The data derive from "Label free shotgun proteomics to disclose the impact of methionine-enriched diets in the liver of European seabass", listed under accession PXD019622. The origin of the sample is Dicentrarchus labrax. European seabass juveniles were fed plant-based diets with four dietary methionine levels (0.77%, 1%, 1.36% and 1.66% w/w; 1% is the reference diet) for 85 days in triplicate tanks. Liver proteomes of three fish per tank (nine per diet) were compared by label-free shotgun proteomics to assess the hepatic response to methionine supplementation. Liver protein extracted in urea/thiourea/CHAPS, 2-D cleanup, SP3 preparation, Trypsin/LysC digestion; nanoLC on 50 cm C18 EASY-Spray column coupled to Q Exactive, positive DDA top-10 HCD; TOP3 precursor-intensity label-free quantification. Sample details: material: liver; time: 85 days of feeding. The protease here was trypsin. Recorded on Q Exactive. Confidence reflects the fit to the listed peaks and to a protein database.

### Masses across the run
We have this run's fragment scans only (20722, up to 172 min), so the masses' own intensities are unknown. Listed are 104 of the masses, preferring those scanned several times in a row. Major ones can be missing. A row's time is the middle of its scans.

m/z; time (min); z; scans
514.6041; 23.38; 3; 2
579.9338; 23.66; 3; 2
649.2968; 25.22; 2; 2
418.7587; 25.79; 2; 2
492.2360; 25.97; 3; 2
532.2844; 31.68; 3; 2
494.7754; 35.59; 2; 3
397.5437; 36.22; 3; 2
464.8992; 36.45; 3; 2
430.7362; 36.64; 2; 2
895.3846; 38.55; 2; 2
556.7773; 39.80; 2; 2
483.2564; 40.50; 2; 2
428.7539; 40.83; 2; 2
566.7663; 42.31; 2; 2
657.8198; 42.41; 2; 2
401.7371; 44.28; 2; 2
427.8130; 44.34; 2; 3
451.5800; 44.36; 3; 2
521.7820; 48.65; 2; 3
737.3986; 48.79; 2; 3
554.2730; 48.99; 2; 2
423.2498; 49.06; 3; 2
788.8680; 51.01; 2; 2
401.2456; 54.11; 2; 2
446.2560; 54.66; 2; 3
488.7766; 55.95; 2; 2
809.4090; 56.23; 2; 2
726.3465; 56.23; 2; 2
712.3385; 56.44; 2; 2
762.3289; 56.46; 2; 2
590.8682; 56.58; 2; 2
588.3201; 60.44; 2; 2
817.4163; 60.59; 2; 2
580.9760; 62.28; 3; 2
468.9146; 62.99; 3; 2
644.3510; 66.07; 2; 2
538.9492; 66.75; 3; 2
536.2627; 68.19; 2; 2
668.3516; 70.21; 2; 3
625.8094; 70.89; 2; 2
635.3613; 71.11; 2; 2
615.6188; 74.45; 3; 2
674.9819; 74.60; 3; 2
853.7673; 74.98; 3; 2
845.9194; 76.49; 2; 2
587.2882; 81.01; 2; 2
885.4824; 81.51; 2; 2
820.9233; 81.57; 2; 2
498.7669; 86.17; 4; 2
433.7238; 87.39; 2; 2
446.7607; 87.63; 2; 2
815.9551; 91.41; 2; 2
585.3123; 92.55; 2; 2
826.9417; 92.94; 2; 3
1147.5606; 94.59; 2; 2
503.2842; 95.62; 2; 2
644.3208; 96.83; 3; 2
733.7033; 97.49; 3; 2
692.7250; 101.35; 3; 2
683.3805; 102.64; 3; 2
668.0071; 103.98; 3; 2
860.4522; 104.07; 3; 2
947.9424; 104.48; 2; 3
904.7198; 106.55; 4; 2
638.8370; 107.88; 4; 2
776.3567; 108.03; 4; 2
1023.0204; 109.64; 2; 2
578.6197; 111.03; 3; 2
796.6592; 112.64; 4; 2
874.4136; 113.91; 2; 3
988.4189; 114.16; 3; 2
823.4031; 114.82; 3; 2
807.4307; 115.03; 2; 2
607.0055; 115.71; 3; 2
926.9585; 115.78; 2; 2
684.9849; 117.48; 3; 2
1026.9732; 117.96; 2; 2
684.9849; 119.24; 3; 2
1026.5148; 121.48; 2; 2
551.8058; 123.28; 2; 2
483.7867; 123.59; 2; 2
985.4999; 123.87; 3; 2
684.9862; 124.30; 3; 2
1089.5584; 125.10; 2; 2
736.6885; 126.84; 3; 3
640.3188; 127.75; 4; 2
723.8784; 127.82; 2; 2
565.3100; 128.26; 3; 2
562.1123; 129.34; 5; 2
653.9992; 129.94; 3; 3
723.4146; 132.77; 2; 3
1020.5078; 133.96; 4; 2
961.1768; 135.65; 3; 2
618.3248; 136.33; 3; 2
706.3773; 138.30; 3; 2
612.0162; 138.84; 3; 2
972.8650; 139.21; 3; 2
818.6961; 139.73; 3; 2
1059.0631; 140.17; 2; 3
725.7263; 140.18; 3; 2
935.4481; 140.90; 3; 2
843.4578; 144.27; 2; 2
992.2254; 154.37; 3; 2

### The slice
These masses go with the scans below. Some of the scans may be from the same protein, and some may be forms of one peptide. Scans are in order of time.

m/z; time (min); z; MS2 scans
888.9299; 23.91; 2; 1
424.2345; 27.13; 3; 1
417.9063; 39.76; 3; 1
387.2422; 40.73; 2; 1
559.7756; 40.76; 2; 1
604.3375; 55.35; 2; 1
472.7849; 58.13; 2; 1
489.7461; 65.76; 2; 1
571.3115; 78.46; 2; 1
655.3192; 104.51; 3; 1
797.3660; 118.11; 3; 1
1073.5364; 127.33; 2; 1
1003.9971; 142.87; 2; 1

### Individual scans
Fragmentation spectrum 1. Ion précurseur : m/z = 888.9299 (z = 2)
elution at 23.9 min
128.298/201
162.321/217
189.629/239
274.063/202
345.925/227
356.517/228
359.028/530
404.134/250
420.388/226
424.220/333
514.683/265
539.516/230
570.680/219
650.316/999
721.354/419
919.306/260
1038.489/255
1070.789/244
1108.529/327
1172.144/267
What each peak is: y3 (424.22); y5 (650.32); y6 (721.35); y10 (1108.53); b10-H2O (1038.49)
ID: LGQQNQAQSTAPEYNK (confidence 90%)
Source protein: K Homology domain-containing protein (fubp3, A0A8C4DPE3)

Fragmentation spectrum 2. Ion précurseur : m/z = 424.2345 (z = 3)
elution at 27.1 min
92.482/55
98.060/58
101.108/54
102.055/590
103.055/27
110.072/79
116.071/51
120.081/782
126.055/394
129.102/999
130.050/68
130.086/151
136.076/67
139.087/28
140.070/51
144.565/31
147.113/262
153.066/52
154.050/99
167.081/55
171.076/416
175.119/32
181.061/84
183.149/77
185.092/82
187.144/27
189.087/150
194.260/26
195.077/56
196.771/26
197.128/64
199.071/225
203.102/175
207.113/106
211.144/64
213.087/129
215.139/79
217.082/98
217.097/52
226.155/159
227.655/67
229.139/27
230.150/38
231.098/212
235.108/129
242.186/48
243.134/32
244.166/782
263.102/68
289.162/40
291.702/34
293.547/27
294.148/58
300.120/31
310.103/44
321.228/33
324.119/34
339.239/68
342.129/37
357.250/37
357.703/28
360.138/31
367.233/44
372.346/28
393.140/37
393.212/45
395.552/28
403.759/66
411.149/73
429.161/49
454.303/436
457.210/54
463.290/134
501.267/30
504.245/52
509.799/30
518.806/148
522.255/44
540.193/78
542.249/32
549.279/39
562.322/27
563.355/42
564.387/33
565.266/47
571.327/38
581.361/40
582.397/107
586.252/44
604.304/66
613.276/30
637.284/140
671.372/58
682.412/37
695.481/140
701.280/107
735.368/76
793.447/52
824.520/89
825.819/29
What each peak is: y1 (147.11); y2 (244.17); y3 (357.25); y4 (454.30); y4^2 (227.66); y5 (582.40); y5^2 (291.70); y6 (695.48); y7 (824.52); y8^2 (463.29); y10^2 (571.33); b2 (217.08); y1-H2O (129.10); y1-NH3 (130.09); y2-H2O (226.16); y3-H2O (339.24); y7-H2O^2 (403.76); y9-H2O^2 (518.81); y10-H2O^2 (562.32); b2-H2O (199.07); b4-H2O (429.16); a1 (102.06); a2 (189.09); ETE-H2O internal (342.13); ETE internal (360.14); imm(K) (101.11)
ID: ESETELKPLPK (confidence 99%)
Source protein: Alanine--tRNA ligase (AARS, A0A8P4G209)

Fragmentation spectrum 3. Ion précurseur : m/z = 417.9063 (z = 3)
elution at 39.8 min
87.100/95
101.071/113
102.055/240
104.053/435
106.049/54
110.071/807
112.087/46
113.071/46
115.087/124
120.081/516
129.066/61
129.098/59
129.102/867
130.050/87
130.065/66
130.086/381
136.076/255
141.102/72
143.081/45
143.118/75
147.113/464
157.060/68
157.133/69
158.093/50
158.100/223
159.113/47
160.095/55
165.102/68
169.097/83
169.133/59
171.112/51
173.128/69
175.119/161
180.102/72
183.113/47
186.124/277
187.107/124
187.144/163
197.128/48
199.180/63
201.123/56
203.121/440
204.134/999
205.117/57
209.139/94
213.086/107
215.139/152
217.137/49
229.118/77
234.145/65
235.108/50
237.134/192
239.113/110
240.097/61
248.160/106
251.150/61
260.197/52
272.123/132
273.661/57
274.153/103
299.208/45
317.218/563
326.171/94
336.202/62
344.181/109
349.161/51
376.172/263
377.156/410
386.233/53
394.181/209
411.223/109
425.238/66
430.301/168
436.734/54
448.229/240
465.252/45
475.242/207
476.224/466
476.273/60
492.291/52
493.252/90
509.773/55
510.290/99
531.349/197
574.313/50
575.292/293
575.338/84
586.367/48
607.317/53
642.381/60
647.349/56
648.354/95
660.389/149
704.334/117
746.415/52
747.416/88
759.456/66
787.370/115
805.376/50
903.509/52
What each peak is: y1 (147.11); y2 (204.13); y3 (317.22); y3^2 (159.11); y4 (430.30); y5 (531.35); y6 (660.39); y7 (759.46); b3 (394.18); b4 (493.25); y1-H2O (129.10); y1-NH3 (130.09); y2-H2O (186.12); y2-NH3 (187.11); y3-H2O (299.21); y6-H2O (642.38); b2-H2O (239.11); b2-NH3 (240.10); b3-H2O (376.17); b3-NH3 (377.16); b4-H2O (475.24); b4-NH3 (476.22); b5-H2O (574.31); b5-NH3 (575.29); b6-NH3 (704.33); b7-NH3 (805.38); a1 (101.07); IG-CO internal (143.12); IG internal (171.11); TL-CO internal (187.14); TL-H2O internal (197.13); VE-CO internal (201.12); HV-CO internal (209.14); TL internal (215.14); VE internal (229.12); HV internal (237.13); ETL-H2O internal (326.17); HVV internal (336.20); ETL internal (344.18); imm(E) (102.06); imm(H) (110.07)
ID: QQHVVETLIGK (confidence 99%)
Source protein: T-complex protein 1 subunit epsilon (A0A8C4HYI5)

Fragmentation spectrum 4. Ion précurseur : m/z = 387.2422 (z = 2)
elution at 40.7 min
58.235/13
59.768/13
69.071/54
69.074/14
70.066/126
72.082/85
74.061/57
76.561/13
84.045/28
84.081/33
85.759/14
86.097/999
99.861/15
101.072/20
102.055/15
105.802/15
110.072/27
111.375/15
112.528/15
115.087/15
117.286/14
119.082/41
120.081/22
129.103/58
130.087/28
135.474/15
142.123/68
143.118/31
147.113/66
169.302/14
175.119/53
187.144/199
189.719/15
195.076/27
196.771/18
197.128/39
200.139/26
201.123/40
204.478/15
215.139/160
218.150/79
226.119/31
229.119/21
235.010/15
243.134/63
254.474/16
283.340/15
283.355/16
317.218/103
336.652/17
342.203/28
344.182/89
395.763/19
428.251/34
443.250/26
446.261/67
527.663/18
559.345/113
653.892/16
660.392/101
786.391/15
What each peak is: y1 (147.11); y2 (218.15); y3 (317.22); y4 (446.26); y5 (559.35); y6 (660.39); b2 (215.14); y1-H2O (129.10); y1-NH3 (130.09); y2-H2O (200.14); y2-NH3 (201.12); y4-H2O (428.25); b2-H2O (197.13); a2 (187.14); EV internal (229.12); LE internal (243.13); LEV internal (342.20); TLE internal (344.18); TLEV internal (443.25); imm(V) (72.08); imm(T) (74.06); imm(E-H2O) (84.05); imm(K-NH3) (84.08); imm(L/I) (86.10); imm(E) (102.06)
ID: ITLEVAK (confidence 95%)
Source protein: H(+)-transporting two-sector ATPase (ATP6V1A, E6ZIT2)

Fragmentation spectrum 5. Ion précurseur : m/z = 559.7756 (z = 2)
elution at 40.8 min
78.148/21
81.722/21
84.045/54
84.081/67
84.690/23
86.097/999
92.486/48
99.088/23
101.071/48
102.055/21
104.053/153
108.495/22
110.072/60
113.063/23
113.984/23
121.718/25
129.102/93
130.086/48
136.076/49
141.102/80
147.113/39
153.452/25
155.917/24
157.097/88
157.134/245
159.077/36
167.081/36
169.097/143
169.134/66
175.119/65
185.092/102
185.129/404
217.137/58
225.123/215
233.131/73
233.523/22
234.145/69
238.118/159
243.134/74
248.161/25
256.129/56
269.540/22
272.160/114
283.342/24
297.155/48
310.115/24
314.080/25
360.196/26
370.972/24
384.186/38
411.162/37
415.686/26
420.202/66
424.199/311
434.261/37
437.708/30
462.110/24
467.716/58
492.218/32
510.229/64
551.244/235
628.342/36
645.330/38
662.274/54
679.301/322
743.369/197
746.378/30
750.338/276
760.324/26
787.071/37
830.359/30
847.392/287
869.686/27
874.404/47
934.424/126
What each peak is: y1 (175.12); y3 (420.20); y4 (551.24); y5 (679.30); y6 (750.34); y7 (847.39); y7^2 (424.20); y8 (934.42); y8^2 (467.72); b2 (185.13); b3 (272.16); y5-NH3 (662.27); y7-NH3 (830.36); y7-NH3^2 (415.69); a2 (157.13); PA-CO internal (141.10); SP-CO internal (157.10); AS internal (159.08); SP-H2O internal (167.08); PA internal (169.10); SP internal (185.09); ASP-H2O internal (238.12); ASP internal (256.13); PAQ internal (297.16); SPAQ internal (384.19); imm(Q-NH3) (84.05); imm(L/I) (86.10); imm(Q) (101.07); imm(M) (104.05)
ID: LASPAQMNMR (confidence 99%)
Source protein: chymotrypsin (LOC127351039, A0A8C4GRJ5)

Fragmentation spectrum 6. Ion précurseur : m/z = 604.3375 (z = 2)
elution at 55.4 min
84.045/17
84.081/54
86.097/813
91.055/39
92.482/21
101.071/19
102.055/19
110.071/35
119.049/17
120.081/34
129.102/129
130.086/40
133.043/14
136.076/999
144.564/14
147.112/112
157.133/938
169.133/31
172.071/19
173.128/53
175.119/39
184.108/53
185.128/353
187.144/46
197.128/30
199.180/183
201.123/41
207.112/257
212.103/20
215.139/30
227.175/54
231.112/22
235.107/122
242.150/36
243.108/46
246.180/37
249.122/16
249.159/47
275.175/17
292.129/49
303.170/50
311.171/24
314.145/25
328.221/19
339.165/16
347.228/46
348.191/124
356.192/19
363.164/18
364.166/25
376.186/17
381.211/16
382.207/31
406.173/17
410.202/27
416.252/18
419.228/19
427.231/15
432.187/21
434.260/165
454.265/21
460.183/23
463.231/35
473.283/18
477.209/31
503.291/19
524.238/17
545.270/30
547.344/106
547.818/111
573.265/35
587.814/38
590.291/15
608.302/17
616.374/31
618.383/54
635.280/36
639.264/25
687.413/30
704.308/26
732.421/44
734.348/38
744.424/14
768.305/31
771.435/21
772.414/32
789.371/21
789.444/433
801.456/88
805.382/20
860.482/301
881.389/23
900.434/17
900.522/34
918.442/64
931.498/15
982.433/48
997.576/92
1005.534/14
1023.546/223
What each peak is: y1 (147.11); y2 (246.18); y3 (347.23); y4 (434.26); y5 (547.34); y6 (618.38); y7 (732.42); y8 (789.44); y9 (860.48); y10 (1023.55); b2 (185.13); b3 (348.19); b4 (419.23); b6 (590.29); y1-H2O (129.10); y1-NH3 (130.09); y4-H2O (416.25); y8-H2O (771.44); y8-NH3 (772.41); y10-H2O (1005.53); b6-NH3 (573.27); a2 (157.13); GN internal (172.07); LS-CO internal (173.13); LS internal (201.12); YA-CO internal (207.11); YA internal (235.11); AGN internal (243.11); YAG internal (292.13); AGNA internal (314.15); GNAL internal (356.19); YAGN internal (406.17); imm(K-NH3) (84.08); imm(L/I) (86.10); imm(Y) (136.08)
ID: AIYAGNALSTVK (confidence 99%)
Source protein: Electron transfer flavoprotein subunit alpha (etfa, A0A8C4FC33)
Another precursor seems to contribute: LITLEDEM[Oxidation]TK/2 at m/z 604.81, with b2 (227.18); b3 (328.22); y4 (524.24); y5 (639.26); y6 (768.31); y7 (881.39); y8 (982.43)

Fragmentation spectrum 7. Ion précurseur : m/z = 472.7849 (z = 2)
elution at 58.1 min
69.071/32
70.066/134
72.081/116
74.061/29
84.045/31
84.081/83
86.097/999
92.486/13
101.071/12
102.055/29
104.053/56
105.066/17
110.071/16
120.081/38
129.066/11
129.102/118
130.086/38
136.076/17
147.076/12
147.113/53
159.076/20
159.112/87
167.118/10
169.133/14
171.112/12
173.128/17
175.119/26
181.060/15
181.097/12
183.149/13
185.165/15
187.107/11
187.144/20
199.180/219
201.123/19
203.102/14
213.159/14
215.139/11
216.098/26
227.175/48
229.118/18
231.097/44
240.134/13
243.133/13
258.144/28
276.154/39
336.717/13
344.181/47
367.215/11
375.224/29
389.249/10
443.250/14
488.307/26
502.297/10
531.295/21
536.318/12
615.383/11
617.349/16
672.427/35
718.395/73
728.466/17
What each peak is: y1 (147.11); y2 (276.15); y3 (375.22); y4 (488.31); y5 (617.35); y6 (718.40); b2 (227.18); y1-H2O (129.10); y1-NH3 (130.09); y2-H2O (258.14); a2 (199.18); IV-CO internal (185.17); LT-CO internal (187.14); VE-CO internal (201.12); TE-CO internal (203.10); IV internal (213.16); LT internal (215.14); VE internal (229.12); TE internal (231.10); EI internal (243.13); LTE internal (344.18); TEIV internal (443.25); imm(V) (72.08); imm(T) (74.06); imm(E-H2O) (84.05); imm(K-NH3) (84.08); imm(L/I) (86.10); imm(E) (102.06)
ID: LLTEIVEK (confidence 99%)
Source protein: Far upstream element (FUSE) binding protein 1 (A0A8C4IWY9)

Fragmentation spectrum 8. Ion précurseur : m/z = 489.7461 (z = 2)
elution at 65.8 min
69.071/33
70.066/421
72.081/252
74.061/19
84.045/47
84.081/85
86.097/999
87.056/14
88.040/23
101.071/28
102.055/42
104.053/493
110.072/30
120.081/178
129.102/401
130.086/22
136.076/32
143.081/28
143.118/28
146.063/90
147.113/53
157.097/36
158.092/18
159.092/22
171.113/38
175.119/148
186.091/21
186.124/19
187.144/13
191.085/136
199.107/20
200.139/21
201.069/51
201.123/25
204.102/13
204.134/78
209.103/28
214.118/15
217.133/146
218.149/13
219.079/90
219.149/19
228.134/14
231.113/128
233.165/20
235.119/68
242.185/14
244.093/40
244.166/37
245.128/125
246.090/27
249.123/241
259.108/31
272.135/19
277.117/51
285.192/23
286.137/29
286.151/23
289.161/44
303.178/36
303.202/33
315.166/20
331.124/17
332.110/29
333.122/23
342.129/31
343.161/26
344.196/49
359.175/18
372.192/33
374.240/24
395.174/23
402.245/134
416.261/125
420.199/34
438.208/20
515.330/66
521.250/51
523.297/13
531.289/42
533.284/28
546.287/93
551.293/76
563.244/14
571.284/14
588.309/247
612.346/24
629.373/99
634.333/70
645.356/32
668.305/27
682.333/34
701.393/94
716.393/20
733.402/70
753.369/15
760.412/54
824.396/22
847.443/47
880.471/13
What each peak is: y1 (175.12); y2 (289.16); y3 (402.25); y4 (515.33); y5 (629.37); y6 (760.41); y7 (847.44); b2 (219.08); y1-NH3 (158.09); y2-NH3 (272.14); y5-NH3 (612.35); b2-H2O (201.07); b3-H2O (332.11); a2 (191.09); SMN internal (333.12); MNI internal (359.18); imm(L/I) (86.10); imm(N) (87.06); imm(M) (104.05)
ID: MSMNILNR (confidence 99%)
Source protein: RNA helicase (DDX19B, E6ZFF1)
Another precursor seems to contribute: AHGATIMAAVGDAVGK/3 at m/z 490.26, with y1 (147.11); y2 (204.13); b2 (209.10); y3 (303.20); y4 (374.24); b5 (438.21); y6 (546.29); b6 (551.29); y7 (645.36); b7 (682.33); y8 (716.39); b8 (753.37)

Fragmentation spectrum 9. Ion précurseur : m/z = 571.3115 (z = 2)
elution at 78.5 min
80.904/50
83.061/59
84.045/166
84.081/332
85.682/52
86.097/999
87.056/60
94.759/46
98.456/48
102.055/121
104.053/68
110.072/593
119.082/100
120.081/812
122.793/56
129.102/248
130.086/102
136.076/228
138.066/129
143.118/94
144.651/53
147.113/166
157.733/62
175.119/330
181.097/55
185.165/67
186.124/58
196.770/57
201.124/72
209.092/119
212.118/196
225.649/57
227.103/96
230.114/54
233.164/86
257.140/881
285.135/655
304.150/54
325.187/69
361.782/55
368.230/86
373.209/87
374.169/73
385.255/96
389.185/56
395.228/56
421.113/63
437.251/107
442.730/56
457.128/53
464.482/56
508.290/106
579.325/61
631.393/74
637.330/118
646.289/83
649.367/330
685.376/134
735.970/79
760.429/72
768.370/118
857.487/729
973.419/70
What each peak is: y1 (175.12); y3 (385.26); y5 (631.39); y6 (760.43); y7 (857.49); b2 (285.14); y3-NH3 (368.23); a2 (257.14); PE-H2O internal (209.09); PE internal (227.10); FPE internal (374.17); imm(E-H2O) (84.05); imm(L/I) (86.10); imm(E) (102.06); imm(H) (110.07); imm(F) (120.08)
ID: HFPEFVPLR (confidence 99%)
Source protein: H(+)-transporting two-sector ATPase (ATP6V1A, E6ZIT2)

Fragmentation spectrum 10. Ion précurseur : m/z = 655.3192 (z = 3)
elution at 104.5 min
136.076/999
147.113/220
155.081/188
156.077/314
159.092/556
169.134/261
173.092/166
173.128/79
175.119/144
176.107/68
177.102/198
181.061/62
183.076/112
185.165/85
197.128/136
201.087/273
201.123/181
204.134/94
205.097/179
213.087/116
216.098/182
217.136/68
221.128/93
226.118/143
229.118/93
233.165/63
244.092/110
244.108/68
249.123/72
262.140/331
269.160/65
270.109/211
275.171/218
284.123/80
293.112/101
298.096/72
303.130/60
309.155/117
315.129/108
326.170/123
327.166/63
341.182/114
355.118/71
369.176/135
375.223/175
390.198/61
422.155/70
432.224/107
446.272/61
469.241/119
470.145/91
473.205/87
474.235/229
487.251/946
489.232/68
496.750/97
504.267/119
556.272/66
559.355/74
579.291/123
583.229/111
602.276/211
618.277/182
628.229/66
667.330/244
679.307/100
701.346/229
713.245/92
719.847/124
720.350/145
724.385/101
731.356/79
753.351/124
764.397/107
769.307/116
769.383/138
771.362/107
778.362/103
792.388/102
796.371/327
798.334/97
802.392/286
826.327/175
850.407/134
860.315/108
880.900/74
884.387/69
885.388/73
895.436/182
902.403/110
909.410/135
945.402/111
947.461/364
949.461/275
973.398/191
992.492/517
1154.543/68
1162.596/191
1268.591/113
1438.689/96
What each peak is: y1 (147.11); y2 (204.13); y3 (275.17); y4 (390.20); y5 (487.25); y6 (602.28); y7 (701.35); y8 (802.39); y9 (949.46); b2 (216.10); b3 (303.13); b8 (771.36); b9 (902.40); y5-H2O (469.24); b8-H2O (753.35); b9-H2O (884.39); DAG internal (244.09); PDA internal (284.12); PQT-H2O internal (309.16); PQT internal (327.17); b9-H2O 13C (885.39)
ID: SQSPQTAAMLFTVDPDAGK (confidence 99%)
Source protein: Alanine--tRNA ligase (AARS, A0A8P4G209)

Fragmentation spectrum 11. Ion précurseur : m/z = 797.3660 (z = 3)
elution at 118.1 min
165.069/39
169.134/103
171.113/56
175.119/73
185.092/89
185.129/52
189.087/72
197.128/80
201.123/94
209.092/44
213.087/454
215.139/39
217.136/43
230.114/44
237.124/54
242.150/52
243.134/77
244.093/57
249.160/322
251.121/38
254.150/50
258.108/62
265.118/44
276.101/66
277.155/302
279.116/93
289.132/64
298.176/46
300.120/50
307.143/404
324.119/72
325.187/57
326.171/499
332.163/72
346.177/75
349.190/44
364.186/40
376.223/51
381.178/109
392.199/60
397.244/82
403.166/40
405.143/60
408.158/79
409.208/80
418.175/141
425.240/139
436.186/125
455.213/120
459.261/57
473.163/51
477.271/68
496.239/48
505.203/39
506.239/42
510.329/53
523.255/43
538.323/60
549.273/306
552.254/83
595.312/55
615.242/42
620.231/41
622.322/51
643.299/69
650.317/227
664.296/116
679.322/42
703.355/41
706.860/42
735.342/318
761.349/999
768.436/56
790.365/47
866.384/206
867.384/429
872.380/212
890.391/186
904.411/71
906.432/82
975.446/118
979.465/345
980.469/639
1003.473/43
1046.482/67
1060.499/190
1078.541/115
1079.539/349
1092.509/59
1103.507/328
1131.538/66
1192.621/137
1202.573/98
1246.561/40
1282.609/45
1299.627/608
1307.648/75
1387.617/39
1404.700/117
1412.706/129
What each peak is: y2 (307.14); y3 (436.19); y4 (549.27); y5 (664.30); y6 (761.35); y6^2 (381.18); y7 (890.39); y8 (1003.47); y9 (1060.50); y10 (1131.54); y11 (1246.56); b2 (277.16); b3 (376.22); b4 (477.27); b13 (1387.62); y2-H2O (289.13); y3-H2O (418.18); y7-H2O (872.38); b4-H2O (459.26); b5-H2O (622.32); a2 (249.16); AGL internal (242.15); DAG internal (244.09); PDL internal (326.17); YVT-H2O internal (346.18); YVT internal (364.19); LEC[Carbamidomethyl] internal (403.17); LEPD internal (455.21); PDLEC[Carbamidomethyl] internal (615.24)
ID: LYVTYFGGNEDAGLEPDLEC[Carbamidomethyl]K (confidence 99%)
Source protein: Alanine--tRNA ligase (AARS, A0A8P4G209)

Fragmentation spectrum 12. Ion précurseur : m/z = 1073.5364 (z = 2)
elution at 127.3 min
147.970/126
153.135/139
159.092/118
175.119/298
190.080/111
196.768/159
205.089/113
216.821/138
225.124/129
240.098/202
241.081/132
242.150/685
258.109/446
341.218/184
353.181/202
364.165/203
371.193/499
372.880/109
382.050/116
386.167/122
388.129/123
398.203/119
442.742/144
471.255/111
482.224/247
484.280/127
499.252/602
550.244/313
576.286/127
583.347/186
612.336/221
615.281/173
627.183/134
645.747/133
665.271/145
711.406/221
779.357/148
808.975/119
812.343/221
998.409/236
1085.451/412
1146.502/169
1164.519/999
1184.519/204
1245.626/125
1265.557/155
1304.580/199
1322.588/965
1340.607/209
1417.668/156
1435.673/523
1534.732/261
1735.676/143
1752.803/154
What each peak is: y3 (364.17); y4 (550.24); y5 (665.27); y10 (1164.52); y11 (1265.56); y12 (1322.59); y13 (1435.67); y14 (1534.73); b2 (242.15); b3 (371.19); b4 (499.25); b5 (612.34); b6 (711.41); y10-H2O (1146.50); y12-H2O (1304.58); y13-H2O (1417.67); b2-NH3 (225.12); b3-H2O (353.18); b4-NH3 (482.22); a4 (471.26); QE-H2O internal (240.10); QE internal (258.11); QIV internal (341.22); QEQ internal (386.17); PGTMLD internal (615.28); imm(W) (159.09)
ID: LQEQIVIGTPGTMLDWC[Carbamidomethyl]GK (confidence 99%)
Source protein: RNA helicase (DDX19B, E6ZFF1)

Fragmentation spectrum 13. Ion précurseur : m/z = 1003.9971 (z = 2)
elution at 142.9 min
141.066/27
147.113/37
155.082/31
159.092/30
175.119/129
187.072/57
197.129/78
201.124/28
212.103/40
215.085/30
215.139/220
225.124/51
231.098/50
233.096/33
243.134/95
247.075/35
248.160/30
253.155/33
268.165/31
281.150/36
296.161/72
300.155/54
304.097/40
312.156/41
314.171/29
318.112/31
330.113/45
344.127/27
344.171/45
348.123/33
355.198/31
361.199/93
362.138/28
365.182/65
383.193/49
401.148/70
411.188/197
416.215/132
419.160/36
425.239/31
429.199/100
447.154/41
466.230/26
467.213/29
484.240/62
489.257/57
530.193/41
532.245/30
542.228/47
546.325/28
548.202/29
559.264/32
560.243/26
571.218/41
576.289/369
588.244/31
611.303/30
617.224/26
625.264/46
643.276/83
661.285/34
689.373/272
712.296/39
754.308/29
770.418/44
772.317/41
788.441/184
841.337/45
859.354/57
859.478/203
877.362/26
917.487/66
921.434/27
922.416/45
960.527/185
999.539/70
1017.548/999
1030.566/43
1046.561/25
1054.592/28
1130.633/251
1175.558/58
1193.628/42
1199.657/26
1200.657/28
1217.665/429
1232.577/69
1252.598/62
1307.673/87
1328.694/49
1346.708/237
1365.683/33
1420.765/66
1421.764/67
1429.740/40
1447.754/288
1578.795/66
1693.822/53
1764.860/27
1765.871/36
What each peak is: y1 (175.12); y2 (361.20); y3 (489.26); y4 (576.29); y5 (689.37); y6 (788.44); y7 (859.48); y8 (960.53); y9 (1017.55); y10 (1130.63); y11 (1217.67); y12 (1346.71); y13 (1447.75); y14 (1578.80); y15 (1693.82); y16 (1764.86); b2 (243.13); b3 (314.17); b4 (429.20); b5 (560.24); b6 (661.29); b8 (877.36); y2-NH3 (344.17); y4-NH3 (559.26); y9-H2O (999.54); y11-H2O (1199.66); y12-H2O (1328.69); y13-H2O (1429.74); b2-H2O (225.12); b3-H2O (296.16); b4-H2O (411.19); b5-H2O (542.23); b6-H2O (643.28); b7-H2O (772.32); b8-H2O (859.35); a2 (215.14); a5 (532.25); AD internal (187.07); SI internal (201.12); MT-H2O internal (215.09); TE internal (231.10); MT internal (233.10); DM internal (247.08); IAD internal (300.16); ADM internal (318.11); DMT-H2O internal (330.11); MTE-H2O internal (344.13); DMT internal (348.12); MTE internal (362.14); ADMT internal (419.16); imm(W) (159.09); y11-H2O 13C (1200.66); y16 13C (1765.87)
ID: EIADMTESIGTAVISQWR (confidence 99%)
Source protein: Alanine--tRNA ligase (AARS, A0A8P4G209)

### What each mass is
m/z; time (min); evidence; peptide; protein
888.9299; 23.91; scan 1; LGQQNQAQSTAPEYNK; fubp3
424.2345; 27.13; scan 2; ESETELKPLPK; AARS
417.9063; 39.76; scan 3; QQHVVETLIGK; T-complex protein 1 subunit epsilon (A0A8C4HYI5)
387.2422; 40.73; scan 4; ITLEVAK; ATP6V1A
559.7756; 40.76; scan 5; LASPAQMNMR; chymotrypsin (A0A8C4GRJ5)
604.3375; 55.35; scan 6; AIYAGNALSTVK; etfa
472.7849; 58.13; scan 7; LLTEIVEK; Far upstream element (FUSE) binding protein 1 (A0A8C4IWY9)
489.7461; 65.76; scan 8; MSMNILNR; DDX19B
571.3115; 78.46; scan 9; HFPEFVPLR; ATP6V1A
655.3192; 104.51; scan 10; SQSPQTAAMLFTVDPDAGK; AARS
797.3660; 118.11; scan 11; LYVTYFGGNEDAGLEPDLEC[Carbamidomethyl]K; AARS
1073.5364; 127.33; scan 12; LQEQIVIGTPGTMLDWC[Carbamidomethyl]GK; DDX19B
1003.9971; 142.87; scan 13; EIADMTESIGTAVISQWR; AARS

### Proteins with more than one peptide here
- Scans 2, 10, 11 and 13: 4 peptides of Alanine--tRNA ligase (AARS, A0A8P4G209). These scans cover residues 133-153, 225-235, 794-811 and 886-904 of its 972 residues.
- Scans 4 and 9: 2 peptides of H(+)-transporting two-sector ATPase (ATP6V1A, E6ZIT2). These scans cover residues 468-476 and 507-513 of its 617 residues.
- Scans 8 and 12: 2 peptides of RNA helicase (DDX19B, E6ZFF1). These scans cover residues 218-236 and 456-463 of its 488 residues.